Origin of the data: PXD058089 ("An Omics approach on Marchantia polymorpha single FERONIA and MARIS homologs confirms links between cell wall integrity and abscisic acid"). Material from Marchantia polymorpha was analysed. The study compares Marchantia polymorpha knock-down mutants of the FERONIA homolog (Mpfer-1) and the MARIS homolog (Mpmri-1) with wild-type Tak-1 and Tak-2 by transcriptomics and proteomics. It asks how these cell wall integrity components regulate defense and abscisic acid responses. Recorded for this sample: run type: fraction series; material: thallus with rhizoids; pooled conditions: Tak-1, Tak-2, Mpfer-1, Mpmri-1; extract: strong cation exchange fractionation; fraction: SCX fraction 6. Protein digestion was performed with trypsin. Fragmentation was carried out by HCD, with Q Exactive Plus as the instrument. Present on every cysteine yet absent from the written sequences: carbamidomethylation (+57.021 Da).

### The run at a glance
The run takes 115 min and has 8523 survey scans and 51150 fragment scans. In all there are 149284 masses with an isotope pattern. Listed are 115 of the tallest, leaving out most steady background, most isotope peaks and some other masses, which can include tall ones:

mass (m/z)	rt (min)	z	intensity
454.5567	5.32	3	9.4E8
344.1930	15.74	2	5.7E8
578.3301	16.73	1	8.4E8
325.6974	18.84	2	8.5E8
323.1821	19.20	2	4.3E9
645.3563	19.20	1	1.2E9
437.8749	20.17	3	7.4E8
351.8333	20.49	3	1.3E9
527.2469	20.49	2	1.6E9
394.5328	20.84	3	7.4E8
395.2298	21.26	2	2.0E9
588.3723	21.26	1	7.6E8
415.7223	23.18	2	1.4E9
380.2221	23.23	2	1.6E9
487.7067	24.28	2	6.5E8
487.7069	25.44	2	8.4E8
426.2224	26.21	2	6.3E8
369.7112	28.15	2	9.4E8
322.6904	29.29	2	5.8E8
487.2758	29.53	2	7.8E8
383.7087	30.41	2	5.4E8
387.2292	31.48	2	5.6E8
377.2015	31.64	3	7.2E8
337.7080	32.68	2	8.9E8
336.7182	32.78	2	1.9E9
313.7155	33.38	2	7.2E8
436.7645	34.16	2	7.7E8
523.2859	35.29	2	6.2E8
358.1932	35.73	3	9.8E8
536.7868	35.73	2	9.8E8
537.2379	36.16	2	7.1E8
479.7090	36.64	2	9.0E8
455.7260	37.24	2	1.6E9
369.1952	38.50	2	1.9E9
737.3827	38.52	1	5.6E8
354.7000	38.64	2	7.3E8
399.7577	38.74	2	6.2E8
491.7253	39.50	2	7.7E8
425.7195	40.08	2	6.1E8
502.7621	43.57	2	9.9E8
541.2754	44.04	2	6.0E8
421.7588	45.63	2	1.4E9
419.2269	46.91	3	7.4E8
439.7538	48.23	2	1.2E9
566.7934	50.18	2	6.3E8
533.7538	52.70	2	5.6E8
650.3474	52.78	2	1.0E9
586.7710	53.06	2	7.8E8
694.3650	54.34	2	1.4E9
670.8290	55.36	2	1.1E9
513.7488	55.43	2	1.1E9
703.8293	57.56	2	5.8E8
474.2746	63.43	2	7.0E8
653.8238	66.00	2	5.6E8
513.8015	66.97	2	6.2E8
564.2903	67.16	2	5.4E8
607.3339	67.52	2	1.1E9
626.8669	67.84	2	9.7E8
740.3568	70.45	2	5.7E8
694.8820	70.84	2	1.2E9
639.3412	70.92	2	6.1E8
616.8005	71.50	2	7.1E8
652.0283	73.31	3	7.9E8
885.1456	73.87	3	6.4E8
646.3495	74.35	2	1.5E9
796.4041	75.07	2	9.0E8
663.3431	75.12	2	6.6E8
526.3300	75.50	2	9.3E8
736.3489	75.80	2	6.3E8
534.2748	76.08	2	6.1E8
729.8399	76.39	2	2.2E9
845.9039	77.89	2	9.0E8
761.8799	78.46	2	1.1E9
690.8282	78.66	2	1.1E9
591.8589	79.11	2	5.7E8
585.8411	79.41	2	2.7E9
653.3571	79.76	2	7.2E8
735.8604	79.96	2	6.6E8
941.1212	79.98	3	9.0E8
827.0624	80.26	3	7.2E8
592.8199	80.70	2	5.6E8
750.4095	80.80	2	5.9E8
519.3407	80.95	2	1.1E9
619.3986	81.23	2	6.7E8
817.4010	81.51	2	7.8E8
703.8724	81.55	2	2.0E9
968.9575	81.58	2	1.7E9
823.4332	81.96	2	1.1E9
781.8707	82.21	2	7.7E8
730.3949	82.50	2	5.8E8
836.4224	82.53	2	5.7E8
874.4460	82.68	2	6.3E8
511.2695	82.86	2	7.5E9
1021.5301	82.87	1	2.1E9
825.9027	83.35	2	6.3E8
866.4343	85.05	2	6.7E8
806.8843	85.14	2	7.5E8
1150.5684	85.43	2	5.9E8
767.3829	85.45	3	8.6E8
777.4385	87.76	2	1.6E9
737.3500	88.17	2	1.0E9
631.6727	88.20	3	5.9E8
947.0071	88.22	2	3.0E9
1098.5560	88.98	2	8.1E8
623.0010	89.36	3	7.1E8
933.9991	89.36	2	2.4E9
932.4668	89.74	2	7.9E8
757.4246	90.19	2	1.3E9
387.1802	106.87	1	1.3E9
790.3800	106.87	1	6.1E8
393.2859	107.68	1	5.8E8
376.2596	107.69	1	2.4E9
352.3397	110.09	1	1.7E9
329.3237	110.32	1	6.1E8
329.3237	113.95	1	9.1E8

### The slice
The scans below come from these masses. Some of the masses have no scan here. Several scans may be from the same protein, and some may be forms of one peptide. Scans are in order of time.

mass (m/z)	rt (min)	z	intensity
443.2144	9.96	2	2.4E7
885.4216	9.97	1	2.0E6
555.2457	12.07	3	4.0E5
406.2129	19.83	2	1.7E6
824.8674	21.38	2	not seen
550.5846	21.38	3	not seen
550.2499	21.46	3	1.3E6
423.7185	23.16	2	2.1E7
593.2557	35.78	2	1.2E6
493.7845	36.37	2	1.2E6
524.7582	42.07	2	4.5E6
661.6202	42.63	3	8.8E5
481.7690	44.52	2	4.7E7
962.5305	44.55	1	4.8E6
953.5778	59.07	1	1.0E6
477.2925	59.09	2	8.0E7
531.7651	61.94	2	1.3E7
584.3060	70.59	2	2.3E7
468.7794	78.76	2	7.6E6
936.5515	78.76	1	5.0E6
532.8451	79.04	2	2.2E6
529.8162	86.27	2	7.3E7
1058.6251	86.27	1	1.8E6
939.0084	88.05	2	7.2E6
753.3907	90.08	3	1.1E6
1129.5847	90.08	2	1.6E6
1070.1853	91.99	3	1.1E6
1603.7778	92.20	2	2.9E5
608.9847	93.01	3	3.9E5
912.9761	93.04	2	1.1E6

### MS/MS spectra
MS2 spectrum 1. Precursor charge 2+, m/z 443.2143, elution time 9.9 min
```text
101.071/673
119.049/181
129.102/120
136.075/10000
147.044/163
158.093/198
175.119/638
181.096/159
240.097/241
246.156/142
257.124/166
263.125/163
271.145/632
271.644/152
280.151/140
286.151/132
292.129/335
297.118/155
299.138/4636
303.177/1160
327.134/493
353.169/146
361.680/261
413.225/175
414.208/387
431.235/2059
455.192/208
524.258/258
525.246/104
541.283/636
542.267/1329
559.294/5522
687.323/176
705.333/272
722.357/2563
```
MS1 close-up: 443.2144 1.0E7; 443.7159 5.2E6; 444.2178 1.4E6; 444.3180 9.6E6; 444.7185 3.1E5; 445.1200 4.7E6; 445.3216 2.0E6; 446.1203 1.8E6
Likeliest peptide: YYQQGAR (confidence 0.99)
Annotated peaks: 101.071 [imm Q], 136.075 [imm Y], 158.093 [y1-17], 175.119 [y1], 246.156 [y2], 257.124 [int(QQ)], 280.151 [y5^2], 286.151 [y3-17], 292.129 [int(YQ)], 299.138 [a2], 303.177 [y3], 327.134 [b2], 353.169 [y6-17^2], 361.680 [y6^2], 413.225 [y4-18], 414.208 [y4-17], 431.235 [y4], 455.192 [b3], 542.267 [y5-17], 559.294 [y5], 705.333 [y6-17], 722.357 [y6]

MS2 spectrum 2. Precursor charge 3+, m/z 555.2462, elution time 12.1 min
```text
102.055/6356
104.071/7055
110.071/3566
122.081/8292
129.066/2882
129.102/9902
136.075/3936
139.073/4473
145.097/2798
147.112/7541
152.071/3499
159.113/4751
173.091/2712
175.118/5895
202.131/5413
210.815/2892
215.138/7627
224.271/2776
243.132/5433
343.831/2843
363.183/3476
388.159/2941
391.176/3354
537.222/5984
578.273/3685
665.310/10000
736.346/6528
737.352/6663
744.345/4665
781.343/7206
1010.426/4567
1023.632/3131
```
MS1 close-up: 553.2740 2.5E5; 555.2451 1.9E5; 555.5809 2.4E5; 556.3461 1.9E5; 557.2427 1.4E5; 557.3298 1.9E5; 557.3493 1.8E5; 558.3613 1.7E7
Likeliest peptide: IETHDANM(+15.99)ASTNSEK (confidence 0.99)
Annotated peaks: 102.055 [imm E], 110.071 [imm H], 129.102 [y1-18], 147.112 [y1], 173.091 [y3-18^2], 215.138 [a2], 243.132 [b2], 363.183 [y3], 391.176 [b7^2], 578.273 [y5], 665.310 [y6], 736.346 [y7], 781.343 [b7]

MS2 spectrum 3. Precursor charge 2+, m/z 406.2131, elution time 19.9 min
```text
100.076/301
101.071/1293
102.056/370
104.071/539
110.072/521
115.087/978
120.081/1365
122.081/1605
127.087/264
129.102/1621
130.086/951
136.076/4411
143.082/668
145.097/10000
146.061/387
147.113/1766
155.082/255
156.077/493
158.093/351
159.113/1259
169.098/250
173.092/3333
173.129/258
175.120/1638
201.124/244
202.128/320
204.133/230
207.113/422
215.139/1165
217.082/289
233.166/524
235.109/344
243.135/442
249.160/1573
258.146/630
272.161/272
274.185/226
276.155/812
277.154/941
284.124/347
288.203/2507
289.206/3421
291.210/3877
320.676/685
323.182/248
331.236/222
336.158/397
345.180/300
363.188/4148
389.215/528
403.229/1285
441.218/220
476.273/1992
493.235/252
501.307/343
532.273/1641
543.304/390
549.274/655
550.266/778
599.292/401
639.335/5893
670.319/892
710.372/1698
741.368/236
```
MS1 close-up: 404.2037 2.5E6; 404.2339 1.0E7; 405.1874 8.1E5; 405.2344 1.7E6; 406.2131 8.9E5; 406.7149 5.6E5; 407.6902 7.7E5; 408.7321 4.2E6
Likeliest peptide: TAYISEK (confidence 0.99)
Annotated peaks: 102.056 [imm E], 129.102 [y1-18], 130.086 [y1-17], 136.076 [imm Y], 145.097 [a2], 147.113 [y1], 155.082 [b2-18], 173.092 [b2], 173.129 [int(IS-28)], 201.124 [int(IS)], 207.113 [int(AY-28)], 217.082 [int(SE)], 235.109 [int(AY)], 249.160 [int(YI-28)], 258.146 [y2-18], 276.155 [y2], 277.154 [int(YI)], 336.158 [b3], 345.180 [y3-18], 363.188 [y3], 476.273 [y4], 639.335 [y5], 710.372 [y6]

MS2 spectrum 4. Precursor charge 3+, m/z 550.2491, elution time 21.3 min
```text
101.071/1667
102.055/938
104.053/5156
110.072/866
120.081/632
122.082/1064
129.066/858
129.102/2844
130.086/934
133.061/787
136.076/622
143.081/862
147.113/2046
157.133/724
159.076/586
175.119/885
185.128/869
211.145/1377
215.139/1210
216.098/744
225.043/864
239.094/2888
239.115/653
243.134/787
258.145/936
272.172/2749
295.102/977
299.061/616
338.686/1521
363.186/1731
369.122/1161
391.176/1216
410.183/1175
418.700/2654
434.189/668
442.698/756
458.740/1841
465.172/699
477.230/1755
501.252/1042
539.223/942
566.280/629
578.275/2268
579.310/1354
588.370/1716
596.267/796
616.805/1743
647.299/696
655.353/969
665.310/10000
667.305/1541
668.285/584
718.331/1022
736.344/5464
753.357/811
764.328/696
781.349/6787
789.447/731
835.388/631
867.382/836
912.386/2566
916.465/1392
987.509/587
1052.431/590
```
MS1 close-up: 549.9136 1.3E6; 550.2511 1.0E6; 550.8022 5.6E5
Likeliest peptide: IETHDANMASTNSEK with an M+1 precursor (confidence 0.99)
Annotated peaks: 102.055 [imm E], 104.053 [imm M], 110.072 [imm H], 129.102 [y1-18], 130.086 [y1-17], 147.113 [y1], 159.076 [int(AS)], 215.139 [a2], 216.098 [int(TN)], 239.115 [y4^2], 243.134 [b2], 258.145 [y2-18], 363.186 [y3], 391.176 [b7^2], 434.189 [y8^2], 477.230 [y4], 578.275 [y5], 596.267 [b5], 647.299 [y6-18], 665.310 [y6], 667.305 [b6], 718.331 [y7-18], 736.344 [y7], 753.357 [a7], 764.328 [b7-17], 781.349 [b7], 867.382 [y8], 912.386 [b8], 1052.431 [b10-18]

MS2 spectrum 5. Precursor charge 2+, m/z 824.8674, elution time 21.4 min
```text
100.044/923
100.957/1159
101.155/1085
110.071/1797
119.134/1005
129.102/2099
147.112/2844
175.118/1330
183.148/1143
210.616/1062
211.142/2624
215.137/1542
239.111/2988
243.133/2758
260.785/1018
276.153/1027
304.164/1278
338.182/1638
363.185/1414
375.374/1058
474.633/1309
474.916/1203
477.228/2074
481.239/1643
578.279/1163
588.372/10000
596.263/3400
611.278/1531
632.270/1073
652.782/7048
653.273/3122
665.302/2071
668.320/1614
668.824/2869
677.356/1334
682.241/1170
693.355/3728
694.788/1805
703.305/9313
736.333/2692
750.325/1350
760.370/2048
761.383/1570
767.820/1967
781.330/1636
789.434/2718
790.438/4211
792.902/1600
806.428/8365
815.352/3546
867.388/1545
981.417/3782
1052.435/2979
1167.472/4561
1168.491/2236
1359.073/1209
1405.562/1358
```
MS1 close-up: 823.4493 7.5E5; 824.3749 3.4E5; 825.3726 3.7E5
Likeliest peptide: IETHDANMASTNSEK with an M+1 precursor (confidence 0.99)
Annotated peaks: 110.071 [imm H], 129.102 [y1-18], 147.112 [y1], 215.137 [a2], 239.111 [int(TH)], 243.133 [b2], 276.153 [y2], 363.185 [y3], 477.228 [y4], 481.239 [b4], 578.279 [y5], 596.263 [b5], 652.782 [y12^2], 665.302 [y6], 694.788 [y13-17^2], 703.305 [y13^2], 736.333 [y7], 767.820 [y14^2], 781.330 [b7], 815.352 [precursor-18^2], 867.388 [y8], 981.417 [y9], 1052.435 [b10-18], 1167.472 [y11]

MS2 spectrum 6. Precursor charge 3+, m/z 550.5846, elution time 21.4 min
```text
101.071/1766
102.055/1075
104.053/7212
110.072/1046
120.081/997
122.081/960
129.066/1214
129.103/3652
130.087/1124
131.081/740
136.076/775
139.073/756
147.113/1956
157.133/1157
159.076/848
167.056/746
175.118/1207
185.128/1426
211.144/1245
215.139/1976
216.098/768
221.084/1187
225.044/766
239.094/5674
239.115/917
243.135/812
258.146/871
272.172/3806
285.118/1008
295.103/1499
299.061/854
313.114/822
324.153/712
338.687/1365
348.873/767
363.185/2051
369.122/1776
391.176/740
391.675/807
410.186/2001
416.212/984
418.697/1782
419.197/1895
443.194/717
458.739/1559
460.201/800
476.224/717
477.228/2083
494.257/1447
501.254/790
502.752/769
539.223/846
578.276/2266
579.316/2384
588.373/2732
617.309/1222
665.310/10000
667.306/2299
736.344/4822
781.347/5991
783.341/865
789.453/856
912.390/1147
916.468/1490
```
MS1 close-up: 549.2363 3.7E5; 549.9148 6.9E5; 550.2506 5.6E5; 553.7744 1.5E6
Likeliest peptide: IETHDANMASTNSEK with an M+2 precursor (confidence 0.99)
Annotated peaks: 102.055 [imm E], 104.053 [imm M], 110.072 [imm H], 129.103 [y1-18], 130.087 [y1-17], 131.081 [int(AS-28)], 147.113 [y1], 159.076 [int(AS)], 215.139 [a2], 216.098 [int(TN)], 239.115 [y4^2], 243.135 [b2], 258.146 [y2-18], 324.153 [y6-18^2], 363.185 [y3], 391.176 [b7^2], 391.675 [b7^2 isotope], 460.201 [y4-17], 477.228 [y4], 578.276 [y5], 665.310 [y6], 667.306 [b6], 736.344 [y7], 781.347 [b7], 912.390 [b8]

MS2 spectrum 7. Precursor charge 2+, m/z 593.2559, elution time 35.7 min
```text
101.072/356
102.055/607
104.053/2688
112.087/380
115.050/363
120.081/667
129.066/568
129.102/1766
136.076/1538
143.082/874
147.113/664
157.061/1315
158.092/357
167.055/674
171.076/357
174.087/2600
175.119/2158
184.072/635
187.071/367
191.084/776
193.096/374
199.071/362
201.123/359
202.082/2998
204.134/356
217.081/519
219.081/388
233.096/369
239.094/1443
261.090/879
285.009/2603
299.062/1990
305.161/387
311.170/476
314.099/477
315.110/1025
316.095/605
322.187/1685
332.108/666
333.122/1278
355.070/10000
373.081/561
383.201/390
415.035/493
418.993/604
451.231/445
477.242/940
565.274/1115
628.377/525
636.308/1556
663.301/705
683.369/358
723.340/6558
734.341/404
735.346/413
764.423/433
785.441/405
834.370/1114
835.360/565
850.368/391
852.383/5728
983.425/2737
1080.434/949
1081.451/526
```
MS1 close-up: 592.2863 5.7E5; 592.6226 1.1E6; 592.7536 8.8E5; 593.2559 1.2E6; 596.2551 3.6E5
Likeliest peptide: NSMESANEFR with an M+1 precursor (confidence 0.99)
Annotated peaks: 102.055 [imm E], 104.053 [imm M], 112.087 [imm R-17], 120.081 [imm F], 158.092 [y1-17], 174.087 [a2], 175.119 [y1], 184.072 [b2-18], 191.084 [int(SM-28)], 199.071 [int(ES-18)], 202.082 [b2], 217.081 [int(ES)], 219.081 [int(SM)], 233.096 [int(ME-28)], 261.090 [int(ME)], 305.161 [y2-17], 315.110 [b3-18], 316.095 [b3-17], 322.187 [y2], 333.122 [b3], 451.231 [y3], 565.274 [y4], 636.308 [y5], 723.340 [y6], 834.370 [y7-18], 835.360 [y7-17], 852.383 [y7], 983.425 [y8]

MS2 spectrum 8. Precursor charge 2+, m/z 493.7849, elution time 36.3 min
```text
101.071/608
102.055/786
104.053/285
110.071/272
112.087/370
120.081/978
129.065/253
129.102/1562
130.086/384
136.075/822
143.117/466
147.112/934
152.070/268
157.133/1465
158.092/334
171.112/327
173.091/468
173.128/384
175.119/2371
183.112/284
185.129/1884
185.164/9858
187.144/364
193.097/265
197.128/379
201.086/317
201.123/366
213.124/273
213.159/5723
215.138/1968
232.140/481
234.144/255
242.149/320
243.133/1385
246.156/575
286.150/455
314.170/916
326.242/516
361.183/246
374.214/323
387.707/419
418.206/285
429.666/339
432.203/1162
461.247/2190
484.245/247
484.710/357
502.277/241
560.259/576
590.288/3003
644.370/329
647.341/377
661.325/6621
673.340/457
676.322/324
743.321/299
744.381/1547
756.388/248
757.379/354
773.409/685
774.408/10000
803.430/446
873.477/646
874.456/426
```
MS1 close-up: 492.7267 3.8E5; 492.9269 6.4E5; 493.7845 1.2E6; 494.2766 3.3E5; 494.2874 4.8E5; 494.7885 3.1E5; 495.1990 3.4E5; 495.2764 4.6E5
Likeliest peptide: LVIAESAQR (confidence 0.99)
Annotated peaks: 101.071 [imm Q], 102.055 [imm E], 112.087 [imm R-17], 157.133 [int(IA-28)], 158.092 [y1-17], 173.091 [int(AE-28)], 175.119 [y1], 185.129 [int(IA)], 185.164 [a2], 201.086 [int(AE)], 213.159 [b2], 286.150 [y2-17], 314.170 [int(IAE)], 326.242 [b3], 374.214 [y3], 387.707 [y7^2], 461.247 [y4], 590.288 [y5], 661.325 [y6], 757.379 [y7-17], 774.408 [y7], 873.477 [y8]

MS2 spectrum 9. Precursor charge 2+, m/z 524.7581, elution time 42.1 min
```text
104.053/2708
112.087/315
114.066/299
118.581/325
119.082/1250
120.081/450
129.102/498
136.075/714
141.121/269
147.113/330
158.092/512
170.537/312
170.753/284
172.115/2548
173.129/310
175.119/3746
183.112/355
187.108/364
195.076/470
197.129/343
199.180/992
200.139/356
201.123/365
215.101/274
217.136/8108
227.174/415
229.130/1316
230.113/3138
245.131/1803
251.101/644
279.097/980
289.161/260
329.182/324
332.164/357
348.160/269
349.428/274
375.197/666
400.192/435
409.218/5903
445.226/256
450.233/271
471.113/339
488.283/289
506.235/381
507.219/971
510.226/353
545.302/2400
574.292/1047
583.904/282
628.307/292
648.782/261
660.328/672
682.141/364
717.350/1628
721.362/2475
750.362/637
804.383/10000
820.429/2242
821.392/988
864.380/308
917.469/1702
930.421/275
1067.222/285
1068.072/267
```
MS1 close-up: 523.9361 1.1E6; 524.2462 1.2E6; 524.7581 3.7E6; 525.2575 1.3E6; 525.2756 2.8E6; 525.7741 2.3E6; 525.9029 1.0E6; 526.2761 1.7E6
Likeliest peptide: MLSGDGLAER (confidence 0.99)
Annotated peaks: 104.053 [imm M], 112.087 [imm R-17], 158.092 [y1-17], 173.129 [int(LS-28)], 175.119 [y1], 183.112 [int(LS-18)], 201.123 [int(LS)], 217.136 [a2], 245.131 [b2], 332.164 [b3], 375.197 [y3], 450.233 [y9-18^2], 488.283 [y4], 545.302 [y5], 660.328 [y6], 717.350 [y7], 804.383 [y8], 917.469 [y9]
Probably mixed in: TQVFGVENR (2+), giving 230.113 [b2], 289.161 [y2], 329.182 [b3], 574.292 [y5], 721.362 [y6], 820.429 [y7]

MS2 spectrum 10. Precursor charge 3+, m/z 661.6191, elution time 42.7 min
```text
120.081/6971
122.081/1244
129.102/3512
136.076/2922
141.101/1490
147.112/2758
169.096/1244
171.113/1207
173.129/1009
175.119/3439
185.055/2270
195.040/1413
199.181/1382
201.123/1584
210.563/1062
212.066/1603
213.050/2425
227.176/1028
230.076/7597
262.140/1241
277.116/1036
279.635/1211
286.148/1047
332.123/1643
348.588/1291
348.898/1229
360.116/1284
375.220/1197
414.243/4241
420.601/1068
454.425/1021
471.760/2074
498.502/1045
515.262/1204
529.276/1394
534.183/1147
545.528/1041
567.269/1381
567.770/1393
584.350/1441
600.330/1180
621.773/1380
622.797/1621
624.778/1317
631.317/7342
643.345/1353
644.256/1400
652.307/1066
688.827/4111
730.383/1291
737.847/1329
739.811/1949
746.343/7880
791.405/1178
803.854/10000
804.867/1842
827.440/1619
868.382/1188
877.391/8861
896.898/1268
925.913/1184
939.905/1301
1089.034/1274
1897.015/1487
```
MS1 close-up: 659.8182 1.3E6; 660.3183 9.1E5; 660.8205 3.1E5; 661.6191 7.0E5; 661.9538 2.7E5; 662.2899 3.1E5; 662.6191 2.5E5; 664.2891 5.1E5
Likeliest peptide: DNFDDDGFDDSRPRPSK (confidence 0.99)
Annotated peaks: 120.081 [imm F], 129.102 [y1-18], 147.112 [y1], 212.066 [b2-18], 213.050 [b2-17], 230.076 [b2], 360.116 [b3-17], 414.243 [y7^2], 471.760 [y8^2], 529.276 [y9^2], 584.350 [y5], 622.797 [y11-17^2], 631.317 [y11^2], 688.827 [y12^2], 746.343 [y13^2], 803.854 [y14^2], 868.382 [y15-18^2], 877.391 [y15^2]

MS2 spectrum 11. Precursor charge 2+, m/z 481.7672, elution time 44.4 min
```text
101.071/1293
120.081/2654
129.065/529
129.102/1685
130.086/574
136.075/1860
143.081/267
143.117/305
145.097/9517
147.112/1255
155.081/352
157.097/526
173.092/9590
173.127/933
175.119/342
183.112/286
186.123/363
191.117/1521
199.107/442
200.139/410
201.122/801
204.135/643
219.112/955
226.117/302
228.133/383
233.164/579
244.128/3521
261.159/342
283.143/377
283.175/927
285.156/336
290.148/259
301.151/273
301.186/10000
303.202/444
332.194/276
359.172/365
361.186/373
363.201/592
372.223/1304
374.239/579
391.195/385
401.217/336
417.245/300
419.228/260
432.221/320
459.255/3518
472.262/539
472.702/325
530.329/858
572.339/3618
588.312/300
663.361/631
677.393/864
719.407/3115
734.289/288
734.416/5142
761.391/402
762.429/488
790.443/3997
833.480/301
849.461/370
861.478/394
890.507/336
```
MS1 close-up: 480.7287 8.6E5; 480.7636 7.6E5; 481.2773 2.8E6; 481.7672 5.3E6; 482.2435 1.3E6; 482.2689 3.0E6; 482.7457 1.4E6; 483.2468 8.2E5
Likeliest peptide: TAAFISAPGK (confidence 0.99)
Annotated peaks: 120.081 [imm F], 129.102 [y1-18], 130.086 [y1-17], 143.081 [int(AA)], 145.097 [a2], 147.112 [y1], 155.081 [b2-18], 173.092 [b2], 173.127 [int(IS-28)], 183.112 [int(IS-18)], 186.123 [y2-18], 191.117 [int(AF-28)], 201.122 [int(IS)], 204.135 [y2], 219.112 [int(AF)], 226.117 [b3-18], 233.164 [int(FI-28)], 244.128 [b3], 261.159 [int(FI)], 283.175 [y3-18], 290.148 [int(AAF)], 301.186 [y3], 332.194 [int(AFI)], 363.201 [a4], 372.223 [y4], 391.195 [b4], 419.228 [int(AFIS)], 459.255 [y5], 572.339 [y6], 719.407 [y7], 790.443 [y8], 861.478 [y9]

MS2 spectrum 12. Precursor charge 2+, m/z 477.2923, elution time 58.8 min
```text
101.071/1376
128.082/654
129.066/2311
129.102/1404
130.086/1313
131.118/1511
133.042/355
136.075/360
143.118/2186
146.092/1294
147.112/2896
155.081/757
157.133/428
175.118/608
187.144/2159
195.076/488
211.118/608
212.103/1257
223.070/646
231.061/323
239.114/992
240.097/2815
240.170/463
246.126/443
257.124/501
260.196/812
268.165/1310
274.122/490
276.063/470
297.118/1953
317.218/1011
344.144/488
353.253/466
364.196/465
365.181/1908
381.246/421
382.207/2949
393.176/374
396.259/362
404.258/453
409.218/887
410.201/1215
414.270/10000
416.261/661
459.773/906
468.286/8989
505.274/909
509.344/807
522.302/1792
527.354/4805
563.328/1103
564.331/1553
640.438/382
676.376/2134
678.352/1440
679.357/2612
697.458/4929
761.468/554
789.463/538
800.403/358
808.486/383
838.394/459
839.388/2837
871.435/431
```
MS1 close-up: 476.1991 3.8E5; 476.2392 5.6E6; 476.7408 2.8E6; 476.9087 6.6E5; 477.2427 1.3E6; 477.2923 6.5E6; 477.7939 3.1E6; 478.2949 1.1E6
Likeliest peptide: QQGILPGIK (confidence 0.99)
Annotated peaks: 101.071 [a1], 129.102 [y1-18], 130.086 [y1-17], 147.112 [y1], 155.081 [int(PG)], 239.114 [b2-18], 240.097 [b2-17], 257.124 [b2], 260.196 [y2], 268.165 [int(LPG)], 297.118 [b3-17], 317.218 [y3], 381.246 [int(GILP)], 396.259 [y4-18], 409.218 [b4-18], 410.201 [b4-17], 414.270 [y4], 468.286 [precursor-18^2], 522.302 [b5-18], 527.354 [y5], 640.438 [y6], 676.376 [b7-18], 697.458 [y7], 789.463 [b8-18], 808.486 [y8-17]

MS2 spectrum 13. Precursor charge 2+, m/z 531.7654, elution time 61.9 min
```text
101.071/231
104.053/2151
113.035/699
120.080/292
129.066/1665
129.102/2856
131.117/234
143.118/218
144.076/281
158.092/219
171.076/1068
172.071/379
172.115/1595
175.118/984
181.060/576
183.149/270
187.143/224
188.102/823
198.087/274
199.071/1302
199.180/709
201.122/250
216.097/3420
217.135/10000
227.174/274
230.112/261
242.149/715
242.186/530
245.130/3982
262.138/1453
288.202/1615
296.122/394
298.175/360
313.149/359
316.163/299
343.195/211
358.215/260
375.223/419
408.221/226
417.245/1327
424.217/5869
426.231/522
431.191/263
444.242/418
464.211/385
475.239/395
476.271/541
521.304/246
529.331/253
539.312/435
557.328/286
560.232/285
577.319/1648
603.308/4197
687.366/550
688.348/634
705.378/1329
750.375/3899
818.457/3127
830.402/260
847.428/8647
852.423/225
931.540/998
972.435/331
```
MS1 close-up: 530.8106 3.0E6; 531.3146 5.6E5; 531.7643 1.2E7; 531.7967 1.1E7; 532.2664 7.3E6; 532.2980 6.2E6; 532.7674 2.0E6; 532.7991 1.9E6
Likeliest peptide: TNPFADELR (confidence 0.99)
Annotated peaks: 120.080 [imm F], 158.092 [y1-17], 175.118 [y1], 188.102 [a2], 198.087 [b2-18], 199.071 [b2-17], 216.097 [b2], 288.202 [y2], 296.122 [b3-17], 313.149 [b3], 316.163 [int(PFA)], 417.245 [y3], 424.217 [y7^2], 431.191 [int(PFAD)], 560.232 [int(PFADE)], 603.308 [y5], 750.375 [y6], 830.402 [y7-17], 847.428 [y7]

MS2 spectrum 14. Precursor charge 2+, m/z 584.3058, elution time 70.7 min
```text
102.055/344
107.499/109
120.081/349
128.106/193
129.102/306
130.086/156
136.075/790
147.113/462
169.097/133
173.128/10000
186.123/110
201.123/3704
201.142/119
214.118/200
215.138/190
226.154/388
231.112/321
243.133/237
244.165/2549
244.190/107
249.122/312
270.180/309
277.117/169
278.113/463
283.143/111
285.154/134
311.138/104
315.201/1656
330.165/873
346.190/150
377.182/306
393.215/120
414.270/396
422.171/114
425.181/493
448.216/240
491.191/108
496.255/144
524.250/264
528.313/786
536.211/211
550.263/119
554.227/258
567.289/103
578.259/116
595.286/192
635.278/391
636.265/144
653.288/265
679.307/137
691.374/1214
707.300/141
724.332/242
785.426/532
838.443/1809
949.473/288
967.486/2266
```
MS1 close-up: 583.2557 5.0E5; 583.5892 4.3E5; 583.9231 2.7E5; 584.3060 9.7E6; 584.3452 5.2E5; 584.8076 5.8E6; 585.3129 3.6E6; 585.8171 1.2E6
Likeliest peptide: SLEFYNVAPK (confidence 0.99)
Annotated peaks: 102.055 [imm E], 120.081 [imm F], 129.102 [y1-18], 130.086 [y1-17], 136.075 [imm Y], 147.113 [y1], 169.097 [int(AP)], 173.128 [a2], 186.123 [int(NV-28)], 201.123 [b2], 214.118 [int(NV)], 215.138 [int(LE-28)], 226.154 [y2-18], 243.133 [int(LE)], 244.165 [y2], 249.122 [int(EF-28)], 277.117 [int(EF)], 278.113 [int(YN)], 283.143 [int(FY-28)], 285.154 [int(NVA)], 311.138 [int(FY)], 315.201 [y3], 330.165 [b3], 346.190 [y6^2], 377.182 [int(YNV)], 414.270 [y4], 425.181 [int(FYN)], 448.216 [int(YNVA)], 524.250 [int(FYNV)], 528.313 [y5], 554.227 [int(EFYN)], 691.374 [y6], 838.443 [y7], 949.473 [y8-18], 967.486 [y8]

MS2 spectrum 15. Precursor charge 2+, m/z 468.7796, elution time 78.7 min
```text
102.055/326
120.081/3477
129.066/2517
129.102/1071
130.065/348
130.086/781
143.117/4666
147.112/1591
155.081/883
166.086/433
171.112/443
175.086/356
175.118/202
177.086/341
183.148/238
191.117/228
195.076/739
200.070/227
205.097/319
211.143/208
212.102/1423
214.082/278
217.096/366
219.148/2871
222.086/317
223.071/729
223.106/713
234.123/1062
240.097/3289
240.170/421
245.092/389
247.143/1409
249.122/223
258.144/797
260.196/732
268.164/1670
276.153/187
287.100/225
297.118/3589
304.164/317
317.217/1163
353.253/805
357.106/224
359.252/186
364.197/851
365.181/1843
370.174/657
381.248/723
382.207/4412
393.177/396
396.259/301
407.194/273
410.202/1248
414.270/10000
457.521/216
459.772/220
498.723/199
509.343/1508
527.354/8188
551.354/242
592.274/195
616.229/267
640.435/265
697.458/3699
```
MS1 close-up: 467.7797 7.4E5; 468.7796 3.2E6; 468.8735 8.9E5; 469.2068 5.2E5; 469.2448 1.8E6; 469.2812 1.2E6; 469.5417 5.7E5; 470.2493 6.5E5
Against scan 12, the neutral mass is about 17.03 Da lighter. Shared peaks include scan 12's y1, y2, y3, y4, y5, y6 and y7. Moved by the same mass: scan 12's b2 to 240.097.
Likeliest peptide: (-17.03)-QQGILPGIK (confidence 0.99)
Annotated peaks: 129.102 [y1-18], 130.086 [y1-17], 143.117 [int(GI-28)], 147.112 [y1], 155.081 [int(PG)], 171.112 [int(GI)], 183.148 [int(LP-28)], 211.143 [int(LP)], 212.102 [a2], 222.086 [b2-18], 223.071 [b2-17], 240.097 [b2], 260.196 [y2], 268.164 [int(LPG)], 297.118 [b3], 317.217 [y3], 381.248 [int(GILP)], 382.207 [a4], 393.177 [b4-17], 396.259 [y4-18], 410.202 [b4], 414.270 [y4], 459.772 [precursor-18^2], 527.354 [y5], 640.435 [y6], 697.458 [y7]

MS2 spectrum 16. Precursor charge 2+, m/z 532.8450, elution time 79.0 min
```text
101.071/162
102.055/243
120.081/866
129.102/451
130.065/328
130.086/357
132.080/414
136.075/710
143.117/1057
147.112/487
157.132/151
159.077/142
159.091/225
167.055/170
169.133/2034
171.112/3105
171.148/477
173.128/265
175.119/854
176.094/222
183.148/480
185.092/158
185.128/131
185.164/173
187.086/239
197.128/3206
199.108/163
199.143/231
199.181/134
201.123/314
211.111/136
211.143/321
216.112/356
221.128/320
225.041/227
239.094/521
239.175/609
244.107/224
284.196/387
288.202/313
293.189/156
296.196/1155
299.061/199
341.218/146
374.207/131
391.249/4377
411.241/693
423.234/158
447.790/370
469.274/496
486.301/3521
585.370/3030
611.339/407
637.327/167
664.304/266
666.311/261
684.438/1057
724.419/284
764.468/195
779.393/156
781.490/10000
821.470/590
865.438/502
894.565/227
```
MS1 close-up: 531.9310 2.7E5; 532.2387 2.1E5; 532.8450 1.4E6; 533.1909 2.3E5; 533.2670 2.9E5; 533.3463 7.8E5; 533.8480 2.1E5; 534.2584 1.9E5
Likeliest peptide: VAIPVVPTIR (confidence 0.99)
Annotated peaks: 143.117 [a2], 157.132 [int(AI-28)], 169.133 [int(PV-28)], 171.112 [b2], 171.148 [int(VV-28)], 175.119 [y1], 183.148 [int(IP-28)], 185.128 [int(AI)], 197.128 [int(PV)], 199.108 [int(PT)], 199.143 [int(VV)], 211.143 [int(IP)], 284.196 [b3], 288.202 [y2], 293.189 [y5^2], 296.196 [int(PVV)], 391.249 [y7^2], 447.790 [y8^2], 469.274 [y4-17], 486.301 [y4], 585.370 [y5], 684.438 [y6], 764.468 [y7-17], 781.490 [y7], 894.565 [y8]

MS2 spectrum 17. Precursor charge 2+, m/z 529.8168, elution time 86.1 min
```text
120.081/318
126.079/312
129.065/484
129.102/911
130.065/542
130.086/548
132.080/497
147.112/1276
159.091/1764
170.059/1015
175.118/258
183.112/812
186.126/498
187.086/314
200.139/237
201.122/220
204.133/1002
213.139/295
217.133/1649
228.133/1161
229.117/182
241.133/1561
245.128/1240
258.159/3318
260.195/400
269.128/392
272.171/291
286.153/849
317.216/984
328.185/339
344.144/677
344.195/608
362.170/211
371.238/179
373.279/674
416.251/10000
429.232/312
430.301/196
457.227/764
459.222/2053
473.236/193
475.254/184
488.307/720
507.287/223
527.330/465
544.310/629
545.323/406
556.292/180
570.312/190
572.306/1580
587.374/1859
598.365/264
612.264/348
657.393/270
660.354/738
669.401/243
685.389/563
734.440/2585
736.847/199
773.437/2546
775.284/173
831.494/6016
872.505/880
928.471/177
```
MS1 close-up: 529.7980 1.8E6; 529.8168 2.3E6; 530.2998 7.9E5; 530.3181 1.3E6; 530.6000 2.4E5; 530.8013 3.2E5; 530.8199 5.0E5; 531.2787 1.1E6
Likeliest peptide: AGVPFVDILK (confidence 0.99)
Annotated peaks: 120.081 [imm F], 129.065 [b2], 129.102 [y1-18], 130.086 [y1-17], 147.112 [y1], 200.139 [a3], 201.122 [int(DI-28)], 217.133 [int(PF-28)], 228.133 [b3], 229.117 [int(DI)], 245.128 [int(PF)], 260.195 [y2], 328.185 [int(VDI)], 344.195 [int(VPF)], 362.170 [int(FVD)], 373.279 [y3], 416.251 [y7^2], 459.222 [int(PFVD)], 475.254 [int(FVDI)], 488.307 [y4], 572.306 [int(PFVDI)], 587.374 [y5], 685.389 [int(PFVDIL)], 734.440 [y6], 831.494 [y7]
Probably mixed in: WVIDDIIGK (2+), giving 204.133 [y2], 286.153 [b2], 317.216 [y3], 430.301 [y4], 545.323 [y5], 660.354 [y6], 773.437 [y7], 872.505 [y8]

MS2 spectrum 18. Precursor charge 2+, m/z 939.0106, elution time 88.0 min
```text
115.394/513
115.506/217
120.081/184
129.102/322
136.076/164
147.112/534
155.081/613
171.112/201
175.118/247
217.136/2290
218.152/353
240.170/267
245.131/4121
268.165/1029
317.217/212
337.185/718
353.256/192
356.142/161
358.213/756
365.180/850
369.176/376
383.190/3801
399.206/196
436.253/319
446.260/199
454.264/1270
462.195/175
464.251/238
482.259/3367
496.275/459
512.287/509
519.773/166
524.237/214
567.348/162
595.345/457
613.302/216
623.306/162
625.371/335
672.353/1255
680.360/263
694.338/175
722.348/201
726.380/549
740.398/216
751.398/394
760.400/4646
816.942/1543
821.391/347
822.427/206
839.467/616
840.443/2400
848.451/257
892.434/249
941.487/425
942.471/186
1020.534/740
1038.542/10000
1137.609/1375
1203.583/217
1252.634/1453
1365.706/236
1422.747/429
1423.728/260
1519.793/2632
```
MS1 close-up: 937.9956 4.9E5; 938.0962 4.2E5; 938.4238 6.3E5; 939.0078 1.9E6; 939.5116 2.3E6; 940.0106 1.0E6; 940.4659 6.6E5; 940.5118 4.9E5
Likeliest peptide: MILPGLDVPTPAPEEVAK (confidence 0.99)
Annotated peaks: 129.102 [y1-18], 147.112 [y1], 155.081 [int(PG)], 171.112 [int(GL)], 217.136 [a2], 218.152 [y2], 245.131 [b2], 268.165 [int(LPG)], 317.217 [y3], 356.142 [int(PEE)], 358.213 [b3], 383.190 [int(PGLD)], 446.260 [y4], 464.251 [int(PTPAP)], 482.259 [int(PGLDV)], 512.287 [b5], 519.773 [y10^2], 625.371 [b6], 672.353 [y6], 740.398 [b7], 751.398 [y15-18^2], 760.400 [y15^2], 816.942 [y16^2], 822.427 [y8-18], 839.467 [b8], 840.443 [y8], 941.487 [y9], 1020.534 [y10-18], 1038.542 [y10], 1137.609 [y11], 1252.634 [y12], 1422.747 [y14], 1519.793 [y15]

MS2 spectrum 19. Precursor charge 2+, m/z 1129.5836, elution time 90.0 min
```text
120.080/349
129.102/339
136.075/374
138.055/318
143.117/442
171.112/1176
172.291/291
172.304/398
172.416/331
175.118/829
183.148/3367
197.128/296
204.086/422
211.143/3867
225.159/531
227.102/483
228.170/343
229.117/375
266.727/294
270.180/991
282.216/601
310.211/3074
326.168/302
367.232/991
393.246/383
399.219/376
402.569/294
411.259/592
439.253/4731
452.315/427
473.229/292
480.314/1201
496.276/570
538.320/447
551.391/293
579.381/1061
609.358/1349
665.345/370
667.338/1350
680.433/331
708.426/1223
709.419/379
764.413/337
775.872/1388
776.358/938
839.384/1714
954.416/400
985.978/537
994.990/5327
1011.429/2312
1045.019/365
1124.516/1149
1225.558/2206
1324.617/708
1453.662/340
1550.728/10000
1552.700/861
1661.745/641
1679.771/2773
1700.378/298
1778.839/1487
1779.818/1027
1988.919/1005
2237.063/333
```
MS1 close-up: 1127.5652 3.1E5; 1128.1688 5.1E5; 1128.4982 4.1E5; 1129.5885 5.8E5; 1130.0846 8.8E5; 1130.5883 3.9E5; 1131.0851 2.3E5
Likeliest peptide: GLVPIVEPEVTLGDGDYSIER (confidence 0.99)
Annotated peaks: 136.075 [imm Y], 143.117 [a2], 171.112 [b2], 175.118 [y1], 183.148 [int(PI-28)], 197.128 [int(VP)], 211.143 [int(PI)], 227.102 [int(EP)], 229.117 [int(VE)], 270.180 [b3], 310.211 [int(LVP)], 326.168 [int(VEP)], 367.232 [b4], 439.253 [int(PIVE)], 480.314 [b5], 551.391 [a6], 579.381 [b6], 665.345 [int(PIVEPE)], 667.338 [y5], 680.433 [a7], 708.426 [b7], 775.872 [y14^2], 839.384 [y7], 954.416 [y8], 985.978 [y18-18^2], 994.990 [y18^2], 1011.429 [y9], 1124.516 [y10], 1225.558 [y11], 1324.617 [y12], 1453.662 [y13], 1550.728 [y14], 1661.745 [y15-18], 1679.771 [y15], 1778.839 [y16]

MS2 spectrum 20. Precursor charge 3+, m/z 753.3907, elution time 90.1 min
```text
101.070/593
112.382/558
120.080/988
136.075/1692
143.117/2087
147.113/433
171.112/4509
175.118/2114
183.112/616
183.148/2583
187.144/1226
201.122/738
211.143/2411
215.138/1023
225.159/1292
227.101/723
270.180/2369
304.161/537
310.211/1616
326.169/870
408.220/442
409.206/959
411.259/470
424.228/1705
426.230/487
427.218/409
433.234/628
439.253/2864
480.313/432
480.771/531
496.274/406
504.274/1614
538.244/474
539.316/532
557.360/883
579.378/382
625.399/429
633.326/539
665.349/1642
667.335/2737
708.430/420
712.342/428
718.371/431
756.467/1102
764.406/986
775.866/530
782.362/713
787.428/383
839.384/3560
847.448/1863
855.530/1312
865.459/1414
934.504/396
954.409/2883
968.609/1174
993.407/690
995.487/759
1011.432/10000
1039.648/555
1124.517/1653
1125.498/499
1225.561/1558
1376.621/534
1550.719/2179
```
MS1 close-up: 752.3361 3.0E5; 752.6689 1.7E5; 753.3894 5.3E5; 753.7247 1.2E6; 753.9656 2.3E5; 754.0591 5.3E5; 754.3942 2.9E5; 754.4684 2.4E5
The same neutral mass as scan 19, at another charge and at about the same time. The peaks in common include scan 19's y5, y7, y8, y9, y10, y11, y14 and y14^2.
Likeliest peptide: GLVPIVEPEVTLGDGDYSIER (confidence 0.99)
Annotated peaks: 136.075 [imm Y], 143.117 [a2], 171.112 [b2], 175.118 [y1], 183.112 [int(VT-18)], 183.148 [int(PI-28)], 187.144 [int(TL-28)], 201.122 [int(VT)], 211.143 [int(PI)], 215.138 [int(TL)], 227.101 [int(EP)], 270.180 [b3], 304.161 [y2], 310.211 [int(LVP)], 326.169 [int(VEP)], 427.218 [int(PEVT)], 439.253 [int(PIVE)], 480.313 [b5], 504.274 [y4], 579.378 [b6], 665.349 [int(PIVEPE)], 667.335 [y5], 708.430 [b7], 775.866 [y14^2], 782.362 [y6], 839.384 [y7], 954.409 [y8], 1011.432 [y9], 1124.517 [y10], 1225.561 [y11], 1550.719 [y14]

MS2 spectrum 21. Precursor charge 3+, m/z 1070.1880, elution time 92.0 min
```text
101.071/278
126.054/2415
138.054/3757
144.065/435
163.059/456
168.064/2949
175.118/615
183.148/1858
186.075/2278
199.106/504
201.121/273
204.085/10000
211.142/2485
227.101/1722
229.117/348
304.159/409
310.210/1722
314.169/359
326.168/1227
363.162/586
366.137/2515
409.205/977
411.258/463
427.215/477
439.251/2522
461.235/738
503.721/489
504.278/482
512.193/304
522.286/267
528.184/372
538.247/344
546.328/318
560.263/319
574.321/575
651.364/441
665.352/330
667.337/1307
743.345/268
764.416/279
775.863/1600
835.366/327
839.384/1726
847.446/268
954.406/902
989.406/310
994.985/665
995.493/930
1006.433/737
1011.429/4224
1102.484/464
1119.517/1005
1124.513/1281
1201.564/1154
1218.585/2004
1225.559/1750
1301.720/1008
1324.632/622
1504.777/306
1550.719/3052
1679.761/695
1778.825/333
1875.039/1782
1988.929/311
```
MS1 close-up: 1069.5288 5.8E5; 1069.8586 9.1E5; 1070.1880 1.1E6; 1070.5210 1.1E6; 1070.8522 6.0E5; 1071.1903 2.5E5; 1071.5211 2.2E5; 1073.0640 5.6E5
Likeliest peptide: YAQICQANGLVPIVEPEVTLGDGDYSIER with an M+2 precursor (confidence 0.90)
Annotated peaks: 101.071 [imm Q], 175.118 [y1], 304.159 [y2], 310.210 [int(LVP)], 326.168 [int(VEP)], 363.162 [b3], 427.215 [int(PEVT)], 439.251 [int(PIVE)], 504.278 [y4], 667.337 [y5], 775.863 [y14^2], 835.366 [b7], 839.384 [y7], 954.406 [y8], 989.406 [b9-17], 994.985 [y18^2], 995.493 [y18^2 isotope], 1006.433 [b9], 1011.429 [y9], 1102.484 [b10-17], 1119.517 [b10], 1124.513 [y10], 1201.564 [b11-17], 1218.585 [b11], 1225.559 [y11], 1324.632 [y12], 1550.719 [y14], 1679.761 [y15], 1778.825 [y16]

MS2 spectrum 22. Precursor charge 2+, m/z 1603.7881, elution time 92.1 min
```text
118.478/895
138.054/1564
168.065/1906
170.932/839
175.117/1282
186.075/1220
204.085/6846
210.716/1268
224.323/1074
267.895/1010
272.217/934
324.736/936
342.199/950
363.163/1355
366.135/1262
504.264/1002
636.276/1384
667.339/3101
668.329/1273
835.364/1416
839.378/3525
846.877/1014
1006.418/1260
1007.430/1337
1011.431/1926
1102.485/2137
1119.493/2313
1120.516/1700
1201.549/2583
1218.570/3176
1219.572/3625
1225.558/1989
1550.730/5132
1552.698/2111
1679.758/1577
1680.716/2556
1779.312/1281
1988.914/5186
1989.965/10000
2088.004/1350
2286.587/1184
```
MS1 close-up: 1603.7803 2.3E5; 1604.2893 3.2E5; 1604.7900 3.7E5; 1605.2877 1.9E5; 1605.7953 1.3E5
Compared with scan 19, this peptide measures about 948.41 Da heavier. Recurring here: scan 19's y1, y5, y7, y9, y11, y14 and y15. Moved by the same mass: that scan's b3 to 1218.570 (b11 here).
Likeliest peptide: YAQICQANGLVPIVEPEVTLGDGDYSIER (confidence 0.90)
Annotated peaks: 175.117 [y1], 342.199 [int(IVE)], 363.163 [b3], 504.264 [y4], 636.276 [b5], 667.339 [y5], 835.364 [b7], 839.378 [y7], 1006.418 [b9], 1007.430 [b9 isotope], 1011.431 [y9], 1102.485 [b10-17], 1201.549 [b11-17], 1218.570 [b11], 1219.572 [b11 isotope], 1225.558 [y11], 1550.730 [y14], 1679.758 [y15], 2088.004 [y19]

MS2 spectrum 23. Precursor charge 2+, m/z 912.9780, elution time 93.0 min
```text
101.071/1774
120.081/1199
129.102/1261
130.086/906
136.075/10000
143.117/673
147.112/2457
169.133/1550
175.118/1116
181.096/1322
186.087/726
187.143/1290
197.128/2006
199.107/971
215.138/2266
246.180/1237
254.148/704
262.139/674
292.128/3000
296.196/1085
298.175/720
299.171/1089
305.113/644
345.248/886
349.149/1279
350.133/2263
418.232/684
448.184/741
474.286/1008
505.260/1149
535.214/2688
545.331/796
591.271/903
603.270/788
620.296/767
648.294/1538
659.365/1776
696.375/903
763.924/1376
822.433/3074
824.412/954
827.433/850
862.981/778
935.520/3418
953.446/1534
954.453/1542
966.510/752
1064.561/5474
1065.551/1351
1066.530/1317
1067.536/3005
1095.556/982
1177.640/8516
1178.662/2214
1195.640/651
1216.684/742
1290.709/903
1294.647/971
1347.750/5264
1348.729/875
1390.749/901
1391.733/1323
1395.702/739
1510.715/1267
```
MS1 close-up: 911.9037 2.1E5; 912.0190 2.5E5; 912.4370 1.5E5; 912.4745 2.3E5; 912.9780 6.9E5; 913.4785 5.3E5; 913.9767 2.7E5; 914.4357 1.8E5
Likeliest peptide: DAYQGILELYNAEVVK (confidence 0.90)
Annotated peaks: 101.071 [imm Q], 129.102 [y1-18], 130.086 [y1-17], 136.075 [imm Y], 147.112 [y1], 186.087 [int(QG)], 246.180 [y2], 292.128 [int(YQ)], 299.171 [int(QGI)], 345.248 [y3], 349.149 [int(YQG)], 350.133 [b3], 474.286 [y4], 535.214 [b5], 545.331 [y5], 648.294 [b6], 659.365 [y6], 822.433 [y7], 935.520 [y8], 1064.561 [y9], 1177.640 [y10], 1290.709 [y11], 1347.750 [y12]

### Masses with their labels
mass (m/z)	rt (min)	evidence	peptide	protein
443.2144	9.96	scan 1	YYQQGAR	Fructose-bisphosphate aldolase (A0A176W6T7)
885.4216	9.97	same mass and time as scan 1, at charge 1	YYQQGAR	Fructose-bisphosphate aldolase (A0A176W6T7)
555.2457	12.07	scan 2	IETHDANM(+15.99)ASTNSEK	Ankyrin repeat domain-containing protein (A0A176WR35)
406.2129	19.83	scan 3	TAYISEK	Fructose-bisphosphate aldolase (A0A176W6T7)
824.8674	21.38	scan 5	IETHDANMASTNSEK with an M+1 precursor	Ankyrin repeat domain-containing protein (A0A176WR35)
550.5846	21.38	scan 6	IETHDANMASTNSEK with an M+2 precursor	Ankyrin repeat domain-containing protein (A0A176WR35)
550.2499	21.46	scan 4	IETHDANMASTNSEK with an M+1 precursor	Ankyrin repeat domain-containing protein (A0A176WR35)
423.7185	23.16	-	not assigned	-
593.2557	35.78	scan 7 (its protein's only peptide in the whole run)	NSMESANEFR with an M+1 precursor	HECT domain-containing protein (A0AAF6B8D2) (rests on one peptide)
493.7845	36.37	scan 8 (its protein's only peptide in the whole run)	LVIAESAQR	Uncharacterized protein (A0A176WMF9) (rests on one peptide)
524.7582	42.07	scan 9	MLSGDGLAER	non-specific serine/threonine protein kinase (A0AAF6BXN8)
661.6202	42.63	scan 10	DNFDDDGFDDSRPRPSK	Ankyrin repeat domain-containing protein (A0A176WR35)
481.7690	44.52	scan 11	TAAFISAPGK	Fructose-bisphosphate aldolase (A0A176W6T7)
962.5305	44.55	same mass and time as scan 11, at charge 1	TAAFISAPGK	Fructose-bisphosphate aldolase (A0A176W6T7)
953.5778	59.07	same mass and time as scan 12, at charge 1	QQGILPGIK	Fructose-bisphosphate aldolase (A0A176W6T7)
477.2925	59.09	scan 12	QQGILPGIK	Fructose-bisphosphate aldolase (A0A176W6T7)
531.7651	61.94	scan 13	TNPFADELR	Fructose-bisphosphate aldolase (A0A176W6T7)
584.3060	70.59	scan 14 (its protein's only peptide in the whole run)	SLEFYNVAPK	Expansin (A0AAF6AT75) (rests on one peptide)
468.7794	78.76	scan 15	(-17.03)-QQGILPGIK	Fructose-bisphosphate aldolase (A0A176W6T7)
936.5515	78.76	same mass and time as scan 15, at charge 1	(-17.03)-QQGILPGIK	Fructose-bisphosphate aldolase (A0A176W6T7)
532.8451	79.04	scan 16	VAIPVVPTIR	Ankyrin repeat domain-containing protein (A0A176WR35)
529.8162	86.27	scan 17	AGVPFVDILK	Fructose-bisphosphate aldolase (A0A176W6T7)
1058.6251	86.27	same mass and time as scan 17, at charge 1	AGVPFVDILK	Fructose-bisphosphate aldolase (A0A176W6T7)
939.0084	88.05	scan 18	MILPGLDVPTPAPEEVAK	Fructose-bisphosphate aldolase (A0A176W6T7)
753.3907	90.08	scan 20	GLVPIVEPEVTLGDGDYSIER	Fructose-bisphosphate aldolase (A0A176W6T7)
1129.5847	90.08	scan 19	GLVPIVEPEVTLGDGDYSIER	Fructose-bisphosphate aldolase (A0A176W6T7)
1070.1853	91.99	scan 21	YAQICQANGLVPIVEPEVTLGDGDYSIER with an M+2 precursor	Fructose-bisphosphate aldolase (A0A176W6T7)
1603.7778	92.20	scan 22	YAQICQANGLVPIVEPEVTLGDGDYSIER	Fructose-bisphosphate aldolase (A0A176W6T7)
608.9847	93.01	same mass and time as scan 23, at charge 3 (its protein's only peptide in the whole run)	DAYQGILELYNAEVVK	HECT domain-containing protein (A0AAF6B8D2) (rests on one peptide)
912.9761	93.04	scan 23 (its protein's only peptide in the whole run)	DAYQGILELYNAEVVK	HECT domain-containing protein (A0AAF6B8D2) (rests on one peptide)

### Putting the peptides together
- Scans 1, 3, 11, 12, 13, 15, 17, 18, 19, 20, 21 and 22: 9 peptides of Fructose-bisphosphate aldolase (AXG93_684s1190, A0A176W6T7). These scans cover residues 84-92, 94-103, 164-182, 212-218, 249-284 and 309-326 of its 440 residues.
- Scans 2, 4, 5, 6, 10 and 16: 3 peptides of Ankyrin repeat domain-containing protein (AXG93_2528s1280, A0A176WR35). These scans cover residues 358-374, 409-423 and 596-605 of its 804 residues.
- Scans 7 and 23: 2 peptides of HECT domain-containing protein (Mp_4g10210, A0AAF6B8D2). These scans cover residues 519-534 and 822-831 of its 1091 residues.